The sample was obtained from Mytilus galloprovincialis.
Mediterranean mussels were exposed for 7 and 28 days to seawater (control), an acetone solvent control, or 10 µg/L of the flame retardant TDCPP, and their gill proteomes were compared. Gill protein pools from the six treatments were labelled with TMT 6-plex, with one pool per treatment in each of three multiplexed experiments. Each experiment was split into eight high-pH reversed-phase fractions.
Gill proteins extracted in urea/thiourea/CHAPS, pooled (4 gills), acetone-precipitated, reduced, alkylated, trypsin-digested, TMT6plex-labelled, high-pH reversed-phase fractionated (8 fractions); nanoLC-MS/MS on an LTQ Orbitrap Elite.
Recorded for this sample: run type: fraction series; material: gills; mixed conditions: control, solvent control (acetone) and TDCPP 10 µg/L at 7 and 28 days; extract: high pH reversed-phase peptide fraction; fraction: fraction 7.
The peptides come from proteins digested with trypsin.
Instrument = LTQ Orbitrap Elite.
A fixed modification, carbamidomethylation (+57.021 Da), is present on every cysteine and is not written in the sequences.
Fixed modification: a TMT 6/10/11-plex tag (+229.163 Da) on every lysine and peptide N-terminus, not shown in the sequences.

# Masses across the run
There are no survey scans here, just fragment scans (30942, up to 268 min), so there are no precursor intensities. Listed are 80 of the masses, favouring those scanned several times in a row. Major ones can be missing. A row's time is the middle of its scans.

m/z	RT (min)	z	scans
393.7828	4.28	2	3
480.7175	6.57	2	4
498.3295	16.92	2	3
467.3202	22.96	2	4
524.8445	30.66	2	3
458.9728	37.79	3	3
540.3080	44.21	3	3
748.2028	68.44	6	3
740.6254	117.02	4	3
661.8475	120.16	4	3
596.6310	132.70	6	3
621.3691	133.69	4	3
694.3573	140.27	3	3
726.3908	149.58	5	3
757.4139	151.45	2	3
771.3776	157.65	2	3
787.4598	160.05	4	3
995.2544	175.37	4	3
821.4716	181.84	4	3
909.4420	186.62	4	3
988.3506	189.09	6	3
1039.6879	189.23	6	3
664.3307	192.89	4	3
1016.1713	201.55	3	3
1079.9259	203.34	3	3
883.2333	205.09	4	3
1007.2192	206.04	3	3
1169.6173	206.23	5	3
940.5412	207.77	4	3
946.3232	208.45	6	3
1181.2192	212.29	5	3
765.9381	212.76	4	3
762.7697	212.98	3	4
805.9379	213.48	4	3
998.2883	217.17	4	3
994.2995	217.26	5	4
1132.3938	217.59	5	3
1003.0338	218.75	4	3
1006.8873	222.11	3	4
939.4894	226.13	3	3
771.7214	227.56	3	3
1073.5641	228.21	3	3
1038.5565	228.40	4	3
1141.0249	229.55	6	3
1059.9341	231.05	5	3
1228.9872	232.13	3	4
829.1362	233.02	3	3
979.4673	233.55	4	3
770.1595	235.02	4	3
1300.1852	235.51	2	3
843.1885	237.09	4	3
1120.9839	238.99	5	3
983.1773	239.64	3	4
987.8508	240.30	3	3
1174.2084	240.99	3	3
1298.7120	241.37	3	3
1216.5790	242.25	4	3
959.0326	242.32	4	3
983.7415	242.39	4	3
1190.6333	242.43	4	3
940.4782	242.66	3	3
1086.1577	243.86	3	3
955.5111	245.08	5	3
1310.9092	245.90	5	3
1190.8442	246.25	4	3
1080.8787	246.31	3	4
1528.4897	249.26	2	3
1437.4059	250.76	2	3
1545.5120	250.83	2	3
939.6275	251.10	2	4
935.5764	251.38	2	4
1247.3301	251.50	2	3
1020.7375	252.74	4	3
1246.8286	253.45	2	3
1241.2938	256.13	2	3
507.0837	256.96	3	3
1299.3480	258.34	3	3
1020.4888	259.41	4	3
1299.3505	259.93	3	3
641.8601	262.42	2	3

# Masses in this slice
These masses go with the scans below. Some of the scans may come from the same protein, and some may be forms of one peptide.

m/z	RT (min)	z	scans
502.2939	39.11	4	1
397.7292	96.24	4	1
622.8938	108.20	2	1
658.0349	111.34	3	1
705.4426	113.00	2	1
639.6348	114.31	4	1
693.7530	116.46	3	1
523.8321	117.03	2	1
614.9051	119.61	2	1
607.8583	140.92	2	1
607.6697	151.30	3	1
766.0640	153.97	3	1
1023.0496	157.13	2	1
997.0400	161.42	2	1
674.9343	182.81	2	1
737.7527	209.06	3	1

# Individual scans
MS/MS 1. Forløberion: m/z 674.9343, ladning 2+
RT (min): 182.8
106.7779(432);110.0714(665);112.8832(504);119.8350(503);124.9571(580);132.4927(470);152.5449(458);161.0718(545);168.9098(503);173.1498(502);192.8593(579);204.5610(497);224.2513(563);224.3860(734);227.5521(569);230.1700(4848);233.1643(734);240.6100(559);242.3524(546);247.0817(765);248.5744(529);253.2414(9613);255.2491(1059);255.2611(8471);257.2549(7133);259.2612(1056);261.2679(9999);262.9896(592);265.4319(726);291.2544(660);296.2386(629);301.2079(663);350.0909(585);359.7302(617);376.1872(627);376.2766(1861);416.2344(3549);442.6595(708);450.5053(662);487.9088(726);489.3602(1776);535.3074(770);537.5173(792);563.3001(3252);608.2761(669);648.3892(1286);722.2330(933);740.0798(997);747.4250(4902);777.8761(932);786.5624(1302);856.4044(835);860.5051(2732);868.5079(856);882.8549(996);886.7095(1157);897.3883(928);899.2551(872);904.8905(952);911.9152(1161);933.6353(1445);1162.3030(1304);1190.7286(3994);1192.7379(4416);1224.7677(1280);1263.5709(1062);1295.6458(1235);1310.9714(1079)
Possible sequences: {"ADFIALLK": "very strong, 99%"}
Protein: Transcription elongation regulator 1 (MGAL_10B061028, A0A8B6FQY8)
Interpreted peaks: tag ion (230.1700), b1 (301.2079), internal-DFI (376.1872), y1 (376.2766), b2 (416.2344), y2 (489.3602), a3 (535.3074), b3 (563.3001), b5 (747.4250), y5 (786.5624), b6 (860.5051), y6 (933.6353)

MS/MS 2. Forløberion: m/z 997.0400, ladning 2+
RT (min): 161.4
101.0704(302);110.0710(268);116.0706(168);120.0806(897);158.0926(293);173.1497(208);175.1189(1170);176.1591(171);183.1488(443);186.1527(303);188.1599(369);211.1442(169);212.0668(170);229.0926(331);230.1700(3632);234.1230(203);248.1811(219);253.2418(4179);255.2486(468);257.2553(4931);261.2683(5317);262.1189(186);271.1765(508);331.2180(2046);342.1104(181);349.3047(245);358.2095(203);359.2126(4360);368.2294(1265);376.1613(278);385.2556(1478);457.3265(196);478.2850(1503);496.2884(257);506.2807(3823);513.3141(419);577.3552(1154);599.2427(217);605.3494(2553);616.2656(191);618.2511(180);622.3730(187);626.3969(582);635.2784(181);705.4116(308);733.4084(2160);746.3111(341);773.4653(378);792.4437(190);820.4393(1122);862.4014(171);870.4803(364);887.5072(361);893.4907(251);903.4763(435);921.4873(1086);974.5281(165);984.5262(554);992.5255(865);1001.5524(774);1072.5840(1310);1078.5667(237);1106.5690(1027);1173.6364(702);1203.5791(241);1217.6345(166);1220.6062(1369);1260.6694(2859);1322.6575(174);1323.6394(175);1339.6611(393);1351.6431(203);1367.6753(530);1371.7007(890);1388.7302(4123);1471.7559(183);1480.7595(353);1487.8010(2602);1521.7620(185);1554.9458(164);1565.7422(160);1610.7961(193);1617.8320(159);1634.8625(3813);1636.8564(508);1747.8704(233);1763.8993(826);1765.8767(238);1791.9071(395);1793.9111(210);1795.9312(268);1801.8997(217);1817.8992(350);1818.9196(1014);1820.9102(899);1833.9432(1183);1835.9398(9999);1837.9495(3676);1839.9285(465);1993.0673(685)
Possible sequences: {"EFVQSTANNFLQPLR": "very strong, 99%"}
Protein: Endophilin-B (MGAL_10B062503, A0A8B6EMN7)
Interpreted peaks: immonium Q (101.0704), immonium F (120.0806), y1-NH3 (158.0926), y1 (175.1189), internal-PL-CO (183.1488), internal-PL (211.1442), internal-NN (229.0926), tag ion (230.1700), internal-NF-CO (234.1230), internal-NF (262.1189), y2-NH3 (271.1765), a1 (331.2180), b1 (359.2126), y3-NH3 (368.2294), internal-NNF (376.1613), y3 (385.2556), a2 (478.2850), y4-NH3 (496.2884), b2 (506.2807), y4 (513.3141), a3 (577.3552), b3 (605.3494), y5 (626.3969), a4 (705.4116), b4 (733.4084), y6 (773.4653), a5 (792.4437), b5 (820.4393), y7-NH3 (870.4803), y7 (887.5072), a6 (893.4907), b6-H2O (903.4763), b6 (921.4873), y8-NH3 (984.5262), b7 (992.5255), y8 (1001.5524), y9 (1072.5840), a8 (1078.5667), b8 (1106.5690), y10 (1173.6364), b9-NH3 (1203.5791), b9 (1220.6062), y11 (1260.6694), b10 (1367.6753), y12-NH3 (1371.7007), y12 (1388.7302), b11 (1480.7595), y13 (1487.8010), y14-NH3 (1617.8320), y14 (1634.8625), precursor (1993.0673)

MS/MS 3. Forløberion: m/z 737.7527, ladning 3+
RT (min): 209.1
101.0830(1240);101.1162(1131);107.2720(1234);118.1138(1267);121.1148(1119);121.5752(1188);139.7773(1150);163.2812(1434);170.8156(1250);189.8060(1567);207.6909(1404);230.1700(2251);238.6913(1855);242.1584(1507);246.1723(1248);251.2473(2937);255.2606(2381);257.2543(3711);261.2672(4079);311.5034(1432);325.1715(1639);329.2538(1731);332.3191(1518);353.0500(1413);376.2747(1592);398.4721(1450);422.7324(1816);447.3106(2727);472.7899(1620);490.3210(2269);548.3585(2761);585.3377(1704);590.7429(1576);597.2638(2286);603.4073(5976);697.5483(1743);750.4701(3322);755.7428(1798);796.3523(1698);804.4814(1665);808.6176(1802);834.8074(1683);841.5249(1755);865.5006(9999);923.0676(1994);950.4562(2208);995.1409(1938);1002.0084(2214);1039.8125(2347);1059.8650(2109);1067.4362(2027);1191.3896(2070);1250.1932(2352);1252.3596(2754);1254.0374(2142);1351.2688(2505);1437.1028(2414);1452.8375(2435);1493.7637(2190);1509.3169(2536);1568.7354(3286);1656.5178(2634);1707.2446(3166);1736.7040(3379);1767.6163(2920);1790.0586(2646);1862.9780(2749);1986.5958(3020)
Possible sequences: {"IFIFDLDSNLGQATAK": "very strong, 99%"}
Protein: 15-hydroxyprostaglandin dehydrogenase [NAD(+)] (MGAL_10B038608, A0A8B6H3X7)
Interpreted peaks: tag ion (230.1700), y1 (376.2747), y2 (447.3106), b2 (490.3210), y3 (548.3585), b3 (603.4073), b4 (750.4701), y6 (804.4814), b5 (865.5006)

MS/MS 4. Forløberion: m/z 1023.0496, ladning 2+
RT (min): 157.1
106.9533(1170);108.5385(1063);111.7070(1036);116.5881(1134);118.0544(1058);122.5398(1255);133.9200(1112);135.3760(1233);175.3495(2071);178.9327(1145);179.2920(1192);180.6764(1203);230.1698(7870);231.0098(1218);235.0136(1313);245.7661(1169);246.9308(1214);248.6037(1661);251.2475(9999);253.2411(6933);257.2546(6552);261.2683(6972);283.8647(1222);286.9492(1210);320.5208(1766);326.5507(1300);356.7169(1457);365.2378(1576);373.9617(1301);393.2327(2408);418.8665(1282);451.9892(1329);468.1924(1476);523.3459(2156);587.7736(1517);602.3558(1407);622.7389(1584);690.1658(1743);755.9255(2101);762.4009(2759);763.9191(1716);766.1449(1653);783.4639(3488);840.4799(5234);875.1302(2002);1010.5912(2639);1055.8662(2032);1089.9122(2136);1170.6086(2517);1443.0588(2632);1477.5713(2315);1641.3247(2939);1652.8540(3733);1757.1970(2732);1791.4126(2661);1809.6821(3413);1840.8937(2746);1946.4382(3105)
Possible sequences: {"YPTGNICGIGPYFK": "very strong, 99%"}
Protein: NADH dehydrogenase [ubiquinone] 1 alpha subcomplex subunit 9, mitochondrial (MGAL_10B029615, A0A8B6DFM5)
Interpreted peaks: tag ion (230.1698), a1 (365.2378), b1 (393.2327), y2 (523.3459), b5 (762.4009), y4 (783.4639), y5 (840.4799), y7 (1010.5912), y8 (1170.6086), y13 (1652.8540)

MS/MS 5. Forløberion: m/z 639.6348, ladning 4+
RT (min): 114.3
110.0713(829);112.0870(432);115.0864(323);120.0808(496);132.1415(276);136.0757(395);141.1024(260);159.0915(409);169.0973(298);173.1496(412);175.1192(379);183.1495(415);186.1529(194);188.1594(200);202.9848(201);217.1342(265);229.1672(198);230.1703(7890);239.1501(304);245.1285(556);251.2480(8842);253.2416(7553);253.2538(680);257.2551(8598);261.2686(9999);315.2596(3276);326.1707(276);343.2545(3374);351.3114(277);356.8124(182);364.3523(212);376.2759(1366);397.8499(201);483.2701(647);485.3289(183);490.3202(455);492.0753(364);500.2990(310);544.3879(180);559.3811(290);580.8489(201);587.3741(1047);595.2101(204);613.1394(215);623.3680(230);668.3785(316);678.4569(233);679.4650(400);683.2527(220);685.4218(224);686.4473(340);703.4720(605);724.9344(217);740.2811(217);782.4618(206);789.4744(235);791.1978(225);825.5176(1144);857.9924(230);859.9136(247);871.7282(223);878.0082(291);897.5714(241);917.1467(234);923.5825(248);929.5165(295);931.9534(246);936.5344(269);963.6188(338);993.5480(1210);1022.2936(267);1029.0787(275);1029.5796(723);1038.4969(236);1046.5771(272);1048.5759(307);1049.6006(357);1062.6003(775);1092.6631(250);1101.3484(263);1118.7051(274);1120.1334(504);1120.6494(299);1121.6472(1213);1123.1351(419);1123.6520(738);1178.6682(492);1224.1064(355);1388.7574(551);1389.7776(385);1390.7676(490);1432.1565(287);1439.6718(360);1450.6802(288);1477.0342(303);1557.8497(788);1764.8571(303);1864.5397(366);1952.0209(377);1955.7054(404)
Possible sequences: {"IPFVRPAPIDQEETKK": "strong, 90%"}
Protein: serine--tRNA ligase (MGAL_10B017460, A0A8B6DXE5)
Interpreted peaks: immonium R-NH3 (112.0870), immonium F (120.0808), tag ion (230.1703), a1 (315.2596), b1 (343.2545), y1 (376.2759), a3 (559.3811), b3 (587.3741), y7^2+ (668.3785), b4 (686.4473), b5-NH3 (825.5176), y4 (963.6188), y14-H2O^2+ (1049.6006), y5 (1092.6631)

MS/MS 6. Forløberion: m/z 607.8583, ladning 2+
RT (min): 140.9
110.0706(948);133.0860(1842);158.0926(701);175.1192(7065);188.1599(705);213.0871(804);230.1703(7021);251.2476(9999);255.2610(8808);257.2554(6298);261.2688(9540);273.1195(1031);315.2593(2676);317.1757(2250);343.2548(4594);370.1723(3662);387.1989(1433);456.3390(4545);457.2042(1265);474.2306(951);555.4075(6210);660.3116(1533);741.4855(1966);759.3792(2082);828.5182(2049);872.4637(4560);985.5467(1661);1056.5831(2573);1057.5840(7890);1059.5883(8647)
Possible sequences: {"LIVWSPDR": "very strong, 99%"}
Protein: 3-methylcrotonyl-CoA carboxylase alpha subunit (MGAL_10B020298, A0A8B6HQN1)
Interpreted peaks: y1-NH3 (158.0926), y1 (175.1192), internal-PD (213.0871), tag ion (230.1703), y2-NH3 (273.1195), a1 (315.2593), b1 (343.2548), y3-NH3 (370.1723), y3 (387.1989), b2 (456.3390), y4-NH3 (457.2042), y4 (474.2306), b3 (555.4075), y5 (660.3116), b4 (741.4855), y6 (759.3792), b5 (828.5182), y7 (872.4637)

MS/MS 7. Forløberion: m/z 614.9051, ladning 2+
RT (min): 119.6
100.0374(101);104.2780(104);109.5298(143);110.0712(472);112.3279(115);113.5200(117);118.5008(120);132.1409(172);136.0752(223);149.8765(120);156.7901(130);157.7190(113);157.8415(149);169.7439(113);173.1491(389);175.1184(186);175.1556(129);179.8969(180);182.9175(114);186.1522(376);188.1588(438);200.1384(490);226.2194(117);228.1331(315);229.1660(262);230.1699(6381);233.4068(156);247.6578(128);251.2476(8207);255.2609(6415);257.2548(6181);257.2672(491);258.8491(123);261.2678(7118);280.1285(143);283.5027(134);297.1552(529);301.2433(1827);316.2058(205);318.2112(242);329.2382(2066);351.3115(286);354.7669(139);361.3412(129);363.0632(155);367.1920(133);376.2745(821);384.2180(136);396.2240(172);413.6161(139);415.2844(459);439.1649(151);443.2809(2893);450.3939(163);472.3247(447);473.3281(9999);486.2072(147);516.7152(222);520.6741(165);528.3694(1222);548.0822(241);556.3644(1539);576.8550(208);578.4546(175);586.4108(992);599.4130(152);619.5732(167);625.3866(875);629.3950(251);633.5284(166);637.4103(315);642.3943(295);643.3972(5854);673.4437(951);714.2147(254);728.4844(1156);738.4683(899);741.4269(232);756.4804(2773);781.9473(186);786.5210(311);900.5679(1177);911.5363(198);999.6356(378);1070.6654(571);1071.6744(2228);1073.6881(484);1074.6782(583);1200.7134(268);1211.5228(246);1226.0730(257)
Possible sequences: {"VNISIPK": "very strong, 99%"}
Protein: Sulfite oxidase (MGAL_10B073929, A0A8B6CNQ4)
Interpreted peaks: tag ion (230.1699), a1 (301.2433), b1 (329.2382), y1 (376.2745), a2 (415.2844), b2 (443.2809), y2 (473.3281), a3 (528.3694), b3 (556.3644), y3 (586.4108), b4-H2O (625.3866), b4 (643.3972), y4 (673.4437), a5 (728.4844), b5-H2O (738.4683), b5 (756.4804), y5 (786.5210), y6 (900.5679)

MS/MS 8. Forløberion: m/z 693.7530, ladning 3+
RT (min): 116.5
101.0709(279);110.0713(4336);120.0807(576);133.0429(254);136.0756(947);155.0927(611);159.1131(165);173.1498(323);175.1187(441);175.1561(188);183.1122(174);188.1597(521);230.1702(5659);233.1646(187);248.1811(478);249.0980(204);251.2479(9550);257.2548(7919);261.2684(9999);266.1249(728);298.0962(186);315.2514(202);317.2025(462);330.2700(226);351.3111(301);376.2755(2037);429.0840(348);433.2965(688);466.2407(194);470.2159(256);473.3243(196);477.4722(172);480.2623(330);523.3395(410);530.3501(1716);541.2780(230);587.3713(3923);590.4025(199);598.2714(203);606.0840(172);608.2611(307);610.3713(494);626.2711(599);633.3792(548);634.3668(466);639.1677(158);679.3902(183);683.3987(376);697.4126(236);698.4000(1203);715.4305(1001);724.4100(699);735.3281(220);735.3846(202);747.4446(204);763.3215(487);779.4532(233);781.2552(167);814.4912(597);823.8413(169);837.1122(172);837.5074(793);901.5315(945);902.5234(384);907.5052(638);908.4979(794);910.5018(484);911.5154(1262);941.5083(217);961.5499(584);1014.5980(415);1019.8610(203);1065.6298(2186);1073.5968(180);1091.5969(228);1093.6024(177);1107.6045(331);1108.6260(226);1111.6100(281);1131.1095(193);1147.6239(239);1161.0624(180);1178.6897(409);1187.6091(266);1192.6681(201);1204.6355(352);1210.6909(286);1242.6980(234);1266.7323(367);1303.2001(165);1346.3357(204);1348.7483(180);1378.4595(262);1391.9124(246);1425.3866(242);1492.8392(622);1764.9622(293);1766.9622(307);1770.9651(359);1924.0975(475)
Possible sequences: {"SYKLDISVQGPGK": "very strong, 99%"}
Protein: Sulfite oxidase (MGAL_10B073929, A0A8B6CNQ4)
Interpreted peaks: immonium Q (101.0709), immonium Y (136.0756), tag ion (230.1702), b1 (317.2025), y1 (376.2755), y2 (433.2965), b2 (480.2623), y3 (530.3501), y4 (587.3713), b7^2+ (633.3792), y5-NH3 (698.4000), y5 (715.4305), y6 (814.4912), y7 (901.5315), b5 (1065.6298)

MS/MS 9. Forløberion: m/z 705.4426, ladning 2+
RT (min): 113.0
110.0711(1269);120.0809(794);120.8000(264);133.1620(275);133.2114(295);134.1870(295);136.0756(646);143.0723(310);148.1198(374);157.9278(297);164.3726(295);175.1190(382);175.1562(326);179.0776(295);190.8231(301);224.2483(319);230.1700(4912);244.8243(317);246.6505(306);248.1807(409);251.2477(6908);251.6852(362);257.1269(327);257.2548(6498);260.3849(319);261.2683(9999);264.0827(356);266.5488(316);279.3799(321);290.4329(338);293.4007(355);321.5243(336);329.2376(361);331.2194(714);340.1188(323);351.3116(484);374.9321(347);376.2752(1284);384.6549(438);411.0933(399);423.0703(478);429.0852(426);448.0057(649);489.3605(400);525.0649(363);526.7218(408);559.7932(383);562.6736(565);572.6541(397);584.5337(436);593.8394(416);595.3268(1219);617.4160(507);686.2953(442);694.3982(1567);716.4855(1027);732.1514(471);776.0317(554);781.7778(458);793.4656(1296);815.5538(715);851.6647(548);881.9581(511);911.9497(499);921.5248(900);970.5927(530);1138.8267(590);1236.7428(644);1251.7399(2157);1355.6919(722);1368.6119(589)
Possible sequences: {"TYTVVQIK": "very strong, 99%"}
Protein: serine--tRNA ligase (MGAL_10B017460, A0A8B6DXE5)
Interpreted peaks: immonium Y (136.0756), tag ion (230.1700), b1 (331.2194), y1 (376.2752), y2 (489.3605), b3 (595.3268), y3 (617.4160), b4 (694.3982), y4 (716.4855), b5 (793.4656), y5 (815.5538), b6 (921.5248)

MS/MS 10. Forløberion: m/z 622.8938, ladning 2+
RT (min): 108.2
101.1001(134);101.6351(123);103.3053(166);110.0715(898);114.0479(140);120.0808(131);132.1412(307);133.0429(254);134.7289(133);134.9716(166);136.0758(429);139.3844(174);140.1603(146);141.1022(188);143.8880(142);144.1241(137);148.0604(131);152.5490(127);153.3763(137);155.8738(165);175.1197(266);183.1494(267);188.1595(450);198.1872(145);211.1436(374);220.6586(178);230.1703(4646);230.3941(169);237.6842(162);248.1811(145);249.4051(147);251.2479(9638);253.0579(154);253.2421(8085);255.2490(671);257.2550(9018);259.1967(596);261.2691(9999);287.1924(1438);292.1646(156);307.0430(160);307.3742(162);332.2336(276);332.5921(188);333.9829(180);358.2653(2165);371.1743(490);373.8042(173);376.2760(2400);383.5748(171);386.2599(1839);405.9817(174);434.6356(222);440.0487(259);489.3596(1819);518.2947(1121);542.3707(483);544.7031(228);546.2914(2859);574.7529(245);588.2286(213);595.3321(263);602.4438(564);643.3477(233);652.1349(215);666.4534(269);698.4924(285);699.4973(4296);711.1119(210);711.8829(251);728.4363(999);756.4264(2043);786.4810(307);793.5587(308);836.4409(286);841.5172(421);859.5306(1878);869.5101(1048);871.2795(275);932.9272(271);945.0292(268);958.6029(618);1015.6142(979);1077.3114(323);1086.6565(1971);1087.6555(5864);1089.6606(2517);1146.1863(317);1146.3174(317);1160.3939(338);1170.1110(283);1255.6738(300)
Possible sequences: {"GVCPLLK": "very strong, 99%"}
Protein: Bifunctional polynucleotide phosphatase/kinase (MGAL_10B068040, A0A8B6GZQ1)
Interpreted peaks: immonium C(cam) (133.0429), tag ion (230.1703), a1 (259.1967), b1 (287.1924), a2 (358.2653), internal-CPL (371.1743), y1 (376.2760), b2 (386.2599), y2 (489.3596), a3 (518.2947), b3 (546.2914), y3 (602.4438), b4 (643.3477), y4 (699.4973), a5 (728.4363), b5 (756.4264), a6 (841.5172), y5 (859.5306), b6 (869.5101), y6 (958.6029)

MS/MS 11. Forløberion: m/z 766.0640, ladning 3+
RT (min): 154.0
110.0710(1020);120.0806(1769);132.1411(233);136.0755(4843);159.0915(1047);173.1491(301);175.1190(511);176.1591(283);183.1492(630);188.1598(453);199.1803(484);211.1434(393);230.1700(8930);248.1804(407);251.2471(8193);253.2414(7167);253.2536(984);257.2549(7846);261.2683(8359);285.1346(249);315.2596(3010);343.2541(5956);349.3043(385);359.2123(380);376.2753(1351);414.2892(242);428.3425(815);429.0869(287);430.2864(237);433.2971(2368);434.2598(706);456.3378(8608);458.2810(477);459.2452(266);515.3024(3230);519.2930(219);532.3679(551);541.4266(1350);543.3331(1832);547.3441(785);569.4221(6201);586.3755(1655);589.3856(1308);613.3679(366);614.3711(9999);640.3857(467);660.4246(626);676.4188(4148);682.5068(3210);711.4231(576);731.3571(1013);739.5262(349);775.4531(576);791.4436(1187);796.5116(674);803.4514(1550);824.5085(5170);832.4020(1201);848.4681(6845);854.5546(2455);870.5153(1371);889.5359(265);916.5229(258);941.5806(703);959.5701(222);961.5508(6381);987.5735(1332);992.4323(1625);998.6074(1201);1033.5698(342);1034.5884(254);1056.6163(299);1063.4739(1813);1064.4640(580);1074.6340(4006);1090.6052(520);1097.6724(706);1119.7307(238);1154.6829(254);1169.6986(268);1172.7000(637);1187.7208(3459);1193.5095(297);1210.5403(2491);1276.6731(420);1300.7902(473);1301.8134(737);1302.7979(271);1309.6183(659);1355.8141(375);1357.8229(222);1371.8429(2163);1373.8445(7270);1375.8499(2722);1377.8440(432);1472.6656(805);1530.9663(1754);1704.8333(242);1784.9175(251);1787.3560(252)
Possible sequences: {"EVGVPIYVFACTGTNHFR": "very strong, 99%"}
Protein: Bifunctional polynucleotide phosphatase/kinase (MGAL_10B068040, A0A8B6GZQ1)
Interpreted peaks: immonium H (110.0710), immonium F (120.0806), immonium Y (136.0755), y1 (175.1190), tag ion (230.1700), b1 (359.2123), a2 (430.2864), b2 (458.2810), y3 (459.2452), b3 (515.3024), a4 (586.3755), b4 (614.3711), b5 (711.4231), y6 (731.3571), a6 (796.5116), b6 (824.5085), y7 (832.4020), a7 (959.5701), b7 (987.5735), y8 (992.4323), y9 (1063.4739), y10-NH3 (1193.5095), y10 (1210.5403), y11 (1309.6183), y12 (1472.6656)

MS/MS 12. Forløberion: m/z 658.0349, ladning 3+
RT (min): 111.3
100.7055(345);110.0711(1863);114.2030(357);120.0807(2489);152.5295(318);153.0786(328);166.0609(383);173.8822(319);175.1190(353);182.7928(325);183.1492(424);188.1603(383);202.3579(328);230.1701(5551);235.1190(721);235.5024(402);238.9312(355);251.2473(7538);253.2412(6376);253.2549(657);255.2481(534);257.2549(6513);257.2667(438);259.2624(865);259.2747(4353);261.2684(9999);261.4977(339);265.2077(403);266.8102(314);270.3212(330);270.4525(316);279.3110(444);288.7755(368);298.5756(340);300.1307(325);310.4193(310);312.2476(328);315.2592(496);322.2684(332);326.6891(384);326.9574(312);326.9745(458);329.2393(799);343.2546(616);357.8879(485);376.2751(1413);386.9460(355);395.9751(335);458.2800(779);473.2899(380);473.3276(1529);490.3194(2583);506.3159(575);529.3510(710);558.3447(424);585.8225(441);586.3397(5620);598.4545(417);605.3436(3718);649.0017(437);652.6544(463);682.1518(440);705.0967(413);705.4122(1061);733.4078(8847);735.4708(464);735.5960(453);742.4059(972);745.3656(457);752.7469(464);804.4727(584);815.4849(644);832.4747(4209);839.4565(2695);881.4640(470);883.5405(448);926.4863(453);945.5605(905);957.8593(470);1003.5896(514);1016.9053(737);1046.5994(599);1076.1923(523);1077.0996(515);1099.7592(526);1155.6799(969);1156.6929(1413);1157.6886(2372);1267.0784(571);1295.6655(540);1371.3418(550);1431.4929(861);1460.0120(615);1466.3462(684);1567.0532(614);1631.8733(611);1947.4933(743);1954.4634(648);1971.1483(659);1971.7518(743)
Possible sequences: {"VEQFVLTSPHDNK": "very strong, 99%"}
Protein: serine--tRNA ligase (MGAL_10B017460, A0A8B6DXE5)
Interpreted peaks: immonium H (110.0711), immonium F (120.0807), tag ion (230.1701), b1 (329.2393), y1 (376.2751), b2 (458.2800), y2-NH3 (473.2899), y2 (490.3194), a3 (558.3447), b3 (586.3397), y3 (605.3436), a4 (705.4122), b4 (733.4078), y4 (742.4059), b5 (832.4747), y5 (839.4565), y6 (926.4863), b6 (945.5605), b7 (1046.5994)

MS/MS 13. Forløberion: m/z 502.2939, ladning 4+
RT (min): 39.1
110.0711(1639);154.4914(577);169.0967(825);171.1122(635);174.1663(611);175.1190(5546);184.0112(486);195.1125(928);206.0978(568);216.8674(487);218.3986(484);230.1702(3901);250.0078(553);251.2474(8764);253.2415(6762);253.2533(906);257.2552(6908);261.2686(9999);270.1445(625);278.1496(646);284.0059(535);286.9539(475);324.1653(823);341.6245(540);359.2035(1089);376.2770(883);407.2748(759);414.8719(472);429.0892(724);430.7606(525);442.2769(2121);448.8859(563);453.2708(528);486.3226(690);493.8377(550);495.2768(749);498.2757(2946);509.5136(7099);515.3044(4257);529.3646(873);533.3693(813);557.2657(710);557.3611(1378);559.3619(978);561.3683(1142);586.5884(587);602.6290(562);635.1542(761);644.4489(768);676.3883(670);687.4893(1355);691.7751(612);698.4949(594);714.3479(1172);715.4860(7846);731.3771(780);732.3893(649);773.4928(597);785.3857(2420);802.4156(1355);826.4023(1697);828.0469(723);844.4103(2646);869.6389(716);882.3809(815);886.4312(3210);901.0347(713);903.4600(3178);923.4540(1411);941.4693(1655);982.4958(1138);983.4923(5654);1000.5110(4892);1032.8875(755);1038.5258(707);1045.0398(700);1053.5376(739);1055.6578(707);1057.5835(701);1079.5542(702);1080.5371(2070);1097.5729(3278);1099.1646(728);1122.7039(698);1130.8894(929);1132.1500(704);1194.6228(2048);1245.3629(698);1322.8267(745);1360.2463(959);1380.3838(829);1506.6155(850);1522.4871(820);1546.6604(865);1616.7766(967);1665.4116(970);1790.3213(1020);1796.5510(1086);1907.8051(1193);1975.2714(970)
Possible sequences: {"KGAPPPPTASEPSRR": "very strong, 99%"}
Protein: Transcription elongation regulator 1 (MGAL_10B061028, A0A8B6FQY8)
Interpreted peaks: y1 (175.1190), tag ion (230.1702), internal-PTA (270.1445), y4-NH3 (498.2757), y4 (515.3044), b2 (644.4489), a3 (687.4893), y6-NH3 (714.3479), b3 (715.4860), y6 (731.3771), y7-NH3 (785.3857), y7 (802.4156), y8-NH3 (886.4312), y8 (903.4600), y9-NH3 (983.4923), y9 (1000.5110), y10-H2O (1079.5542), y10-NH3 (1080.5371), y10 (1097.5729), y11 (1194.6228)

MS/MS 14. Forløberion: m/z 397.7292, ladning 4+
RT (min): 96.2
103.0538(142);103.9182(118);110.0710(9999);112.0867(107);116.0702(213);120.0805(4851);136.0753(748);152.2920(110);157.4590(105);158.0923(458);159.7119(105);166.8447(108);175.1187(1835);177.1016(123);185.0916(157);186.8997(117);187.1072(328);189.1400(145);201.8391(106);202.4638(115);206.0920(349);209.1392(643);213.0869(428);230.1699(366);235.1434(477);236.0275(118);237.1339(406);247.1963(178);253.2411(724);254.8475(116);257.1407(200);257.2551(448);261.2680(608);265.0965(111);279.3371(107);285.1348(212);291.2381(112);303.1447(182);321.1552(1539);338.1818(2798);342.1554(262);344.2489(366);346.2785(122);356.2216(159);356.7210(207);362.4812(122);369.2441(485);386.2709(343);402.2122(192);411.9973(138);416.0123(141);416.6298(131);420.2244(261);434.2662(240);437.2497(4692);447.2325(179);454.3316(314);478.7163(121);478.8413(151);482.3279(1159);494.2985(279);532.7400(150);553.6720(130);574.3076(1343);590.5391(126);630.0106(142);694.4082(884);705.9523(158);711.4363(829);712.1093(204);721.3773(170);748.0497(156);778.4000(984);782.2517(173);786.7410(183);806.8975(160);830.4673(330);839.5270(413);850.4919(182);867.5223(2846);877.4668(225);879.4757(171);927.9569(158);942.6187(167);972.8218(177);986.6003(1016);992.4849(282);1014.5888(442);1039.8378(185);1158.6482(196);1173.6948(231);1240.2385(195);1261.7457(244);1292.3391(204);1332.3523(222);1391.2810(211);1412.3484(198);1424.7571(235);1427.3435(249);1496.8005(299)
Possible sequences: {"RIPDVGFHVYR": "very strong, 99%"}
Protein: Bifunctional polynucleotide phosphatase/kinase (MGAL_10B068040, A0A8B6GZQ1)
Interpreted peaks: immonium H (110.0710), immonium R-NH3 (112.0867), immonium F (120.0805), immonium Y (136.0753), y1-NH3 (158.0923), y1 (175.1187), internal-PD-CO (185.0916), internal-HV-CO (209.1392), internal-PD (213.0869), tag ion (230.1699), internal-HV (237.1339), internal-FH-CO (257.1407), internal-FH (285.1348), y2-NH3 (321.1552), y2 (338.1818), internal-GFH (342.1554), b4^2+ (356.2216), b1 (386.2709), y3-NH3 (420.2244), b6^2+ (434.2662), y3 (437.2497), b2-NH3 (482.3279), y4 (574.3076), b4-NH3 (694.4082), b4 (711.4363), y5 (721.3773), y6 (778.4000), a6 (839.5270), b6-NH3 (850.4919), b6 (867.5223), y7 (877.4668), a7 (986.6003), y8 (992.4849), b7 (1014.5888)

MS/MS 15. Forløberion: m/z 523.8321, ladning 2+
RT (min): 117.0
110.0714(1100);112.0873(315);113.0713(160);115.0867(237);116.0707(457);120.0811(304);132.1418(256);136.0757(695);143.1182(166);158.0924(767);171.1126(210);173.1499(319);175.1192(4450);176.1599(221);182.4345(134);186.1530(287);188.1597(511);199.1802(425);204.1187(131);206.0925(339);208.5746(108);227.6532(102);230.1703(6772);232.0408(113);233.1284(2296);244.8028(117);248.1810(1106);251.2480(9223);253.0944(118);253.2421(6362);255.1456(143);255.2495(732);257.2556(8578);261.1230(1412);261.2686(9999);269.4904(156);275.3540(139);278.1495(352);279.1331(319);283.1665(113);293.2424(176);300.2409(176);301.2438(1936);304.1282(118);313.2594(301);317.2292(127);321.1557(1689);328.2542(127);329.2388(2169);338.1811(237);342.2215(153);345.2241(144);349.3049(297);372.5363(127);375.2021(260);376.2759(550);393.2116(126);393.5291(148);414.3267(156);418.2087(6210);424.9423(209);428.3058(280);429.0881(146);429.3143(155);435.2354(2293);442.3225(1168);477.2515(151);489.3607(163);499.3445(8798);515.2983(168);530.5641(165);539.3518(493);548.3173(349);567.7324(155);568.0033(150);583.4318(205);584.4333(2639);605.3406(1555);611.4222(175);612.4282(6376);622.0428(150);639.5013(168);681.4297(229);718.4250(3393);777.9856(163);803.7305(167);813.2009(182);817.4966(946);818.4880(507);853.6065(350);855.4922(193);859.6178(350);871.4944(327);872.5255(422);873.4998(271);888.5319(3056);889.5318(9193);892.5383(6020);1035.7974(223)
Possible sequences: {"VLGIPYR": "very strong, 99%"}
Protein: serine--tRNA ligase (MGAL_10B017460, A0A8B6DXE5)
Interpreted peaks: immonium R-NH3 (112.0873), immonium Y (136.0757), y1-NH3 (158.0924), y1 (175.1192), tag ion (230.1703), a1 (301.2438), y2-NH3 (321.1557), b1 (329.2388), y2 (338.1811), a2 (414.3267), y3-NH3 (418.2087), y3 (435.2354), b2 (442.3225), b3 (499.3445), y4 (548.3173), a4 (584.4333), y5 (605.3406), b4 (612.4282), y6 (718.4250)

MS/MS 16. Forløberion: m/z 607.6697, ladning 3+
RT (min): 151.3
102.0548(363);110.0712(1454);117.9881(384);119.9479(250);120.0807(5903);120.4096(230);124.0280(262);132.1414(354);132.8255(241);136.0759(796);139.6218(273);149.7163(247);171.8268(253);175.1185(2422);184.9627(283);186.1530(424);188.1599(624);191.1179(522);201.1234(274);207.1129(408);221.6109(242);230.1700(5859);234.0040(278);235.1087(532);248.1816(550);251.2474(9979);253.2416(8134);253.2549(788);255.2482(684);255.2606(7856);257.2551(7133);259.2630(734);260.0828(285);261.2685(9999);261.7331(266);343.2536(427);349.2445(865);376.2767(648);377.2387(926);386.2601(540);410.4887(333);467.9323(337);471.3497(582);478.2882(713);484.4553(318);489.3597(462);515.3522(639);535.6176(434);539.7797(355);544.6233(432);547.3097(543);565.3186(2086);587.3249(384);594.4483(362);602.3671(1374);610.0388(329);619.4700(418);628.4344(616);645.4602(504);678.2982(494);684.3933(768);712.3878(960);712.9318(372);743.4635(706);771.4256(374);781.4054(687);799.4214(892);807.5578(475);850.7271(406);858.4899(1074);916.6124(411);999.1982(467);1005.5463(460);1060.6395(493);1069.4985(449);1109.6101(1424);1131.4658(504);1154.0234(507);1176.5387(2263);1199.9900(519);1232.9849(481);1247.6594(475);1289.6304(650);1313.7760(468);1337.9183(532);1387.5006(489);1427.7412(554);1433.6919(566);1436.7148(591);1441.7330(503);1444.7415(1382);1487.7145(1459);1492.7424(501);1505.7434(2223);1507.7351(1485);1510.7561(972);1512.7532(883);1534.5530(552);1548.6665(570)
Possible sequences: {"FTSFSFDDLKR": "very strong, 99%"}
Protein: Sulfite oxidase (MGAL_10B073929, A0A8B6CNQ4)
Interpreted peaks: immonium F (120.0807), y1 (175.1185), tag ion (230.1700), a1 (349.2445), b1 (377.2387), b2 (478.2882), y2-NH3 (515.3522), b3-H2O (547.3097), b3 (565.3186), y3-NH3 (628.4344), y3 (645.4602), a4 (684.3933), b4 (712.3878), y4-NH3 (743.4635), a5 (771.4256), b5-H2O (781.4054), b5 (799.4214), y5-NH3 (858.4899), y6-NH3 (1005.5463), y7 (1109.6101), b8 (1176.5387), b9 (1289.6304), y10-NH3 (1427.7412), y10 (1444.7415)

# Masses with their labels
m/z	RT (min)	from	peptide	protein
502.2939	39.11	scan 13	KGAPPPPTASEPSRR	Transcription elongation regulator 1 (A0A8B6FQY8)
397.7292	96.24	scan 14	RIPDVGFHVYR	Bifunctional polynucleotide phosphatase/kinase (A0A8B6GZQ1)
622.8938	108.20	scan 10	GVCPLLK	Bifunctional polynucleotide phosphatase/kinase (A0A8B6GZQ1)
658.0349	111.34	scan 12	VEQFVLTSPHDNK	serine--tRNA ligase (A0A8B6DXE5)
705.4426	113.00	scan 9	TYTVVQIK	serine--tRNA ligase (A0A8B6DXE5)
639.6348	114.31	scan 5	IPFVRPAPIDQEETKK	serine--tRNA ligase (A0A8B6DXE5)
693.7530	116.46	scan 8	SYKLDISVQGPGK	Sulfite oxidase (A0A8B6CNQ4)
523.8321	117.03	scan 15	VLGIPYR	serine--tRNA ligase (A0A8B6DXE5)
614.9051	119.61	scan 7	VNISIPK	Sulfite oxidase (A0A8B6CNQ4)
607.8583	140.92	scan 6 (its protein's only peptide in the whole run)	LIVWSPDR	3-methylcrotonyl-CoA carboxylase alpha subunit (A0A8B6HQN1) (rests on one peptide)
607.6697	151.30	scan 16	FTSFSFDDLKR	Sulfite oxidase (A0A8B6CNQ4)
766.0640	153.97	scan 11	EVGVPIYVFACTGTNHFR	Bifunctional polynucleotide phosphatase/kinase (A0A8B6GZQ1)
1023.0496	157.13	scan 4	YPTGNICGIGPYFK	NADH dehydrogenase [ubiquinone] 1 alpha subcomplex subunit 9, mitochondrial (A0A8B6DFM5)
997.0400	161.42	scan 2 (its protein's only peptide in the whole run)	EFVQSTANNFLQPLR	Endophilin-B (A0A8B6EMN7) (rests on one peptide)
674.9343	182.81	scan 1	ADFIALLK	Transcription elongation regulator 1 (A0A8B6FQY8)
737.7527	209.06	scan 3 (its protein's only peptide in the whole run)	IFIFDLDSNLGQATAK	15-hydroxyprostaglandin dehydrogenase [NAD(+)] (A0A8B6H3X7) (rests on one peptide)

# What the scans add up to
- Scans 1 and 13: 2 peptides of Transcription elongation regulator 1 (MGAL_10B061028, A0A8B6FQY8). These scans cover residues 680-687 and 972-986 of its 988 residues.
- Scans 5, 9, 12 and 15: 4 peptides of serine--tRNA ligase (MGAL_10B017460, A0A8B6DXE5). These scans cover residues 98-105, 324-336, 354-360 and 468-483 of its 511 residues.
- Scans 7, 8 and 16: 3 peptides of Sulfite oxidase (MGAL_10B073929, A0A8B6CNQ4). These scans cover residues 266-289 and 581-587 of its 588 residues.
- Scans 10, 11 and 14: 3 peptides of Bifunctional polynucleotide phosphatase/kinase (MGAL_10B068040, A0A8B6GZQ1). These scans cover residues 40-46, 133-150 and 362-372 of its 412 residues.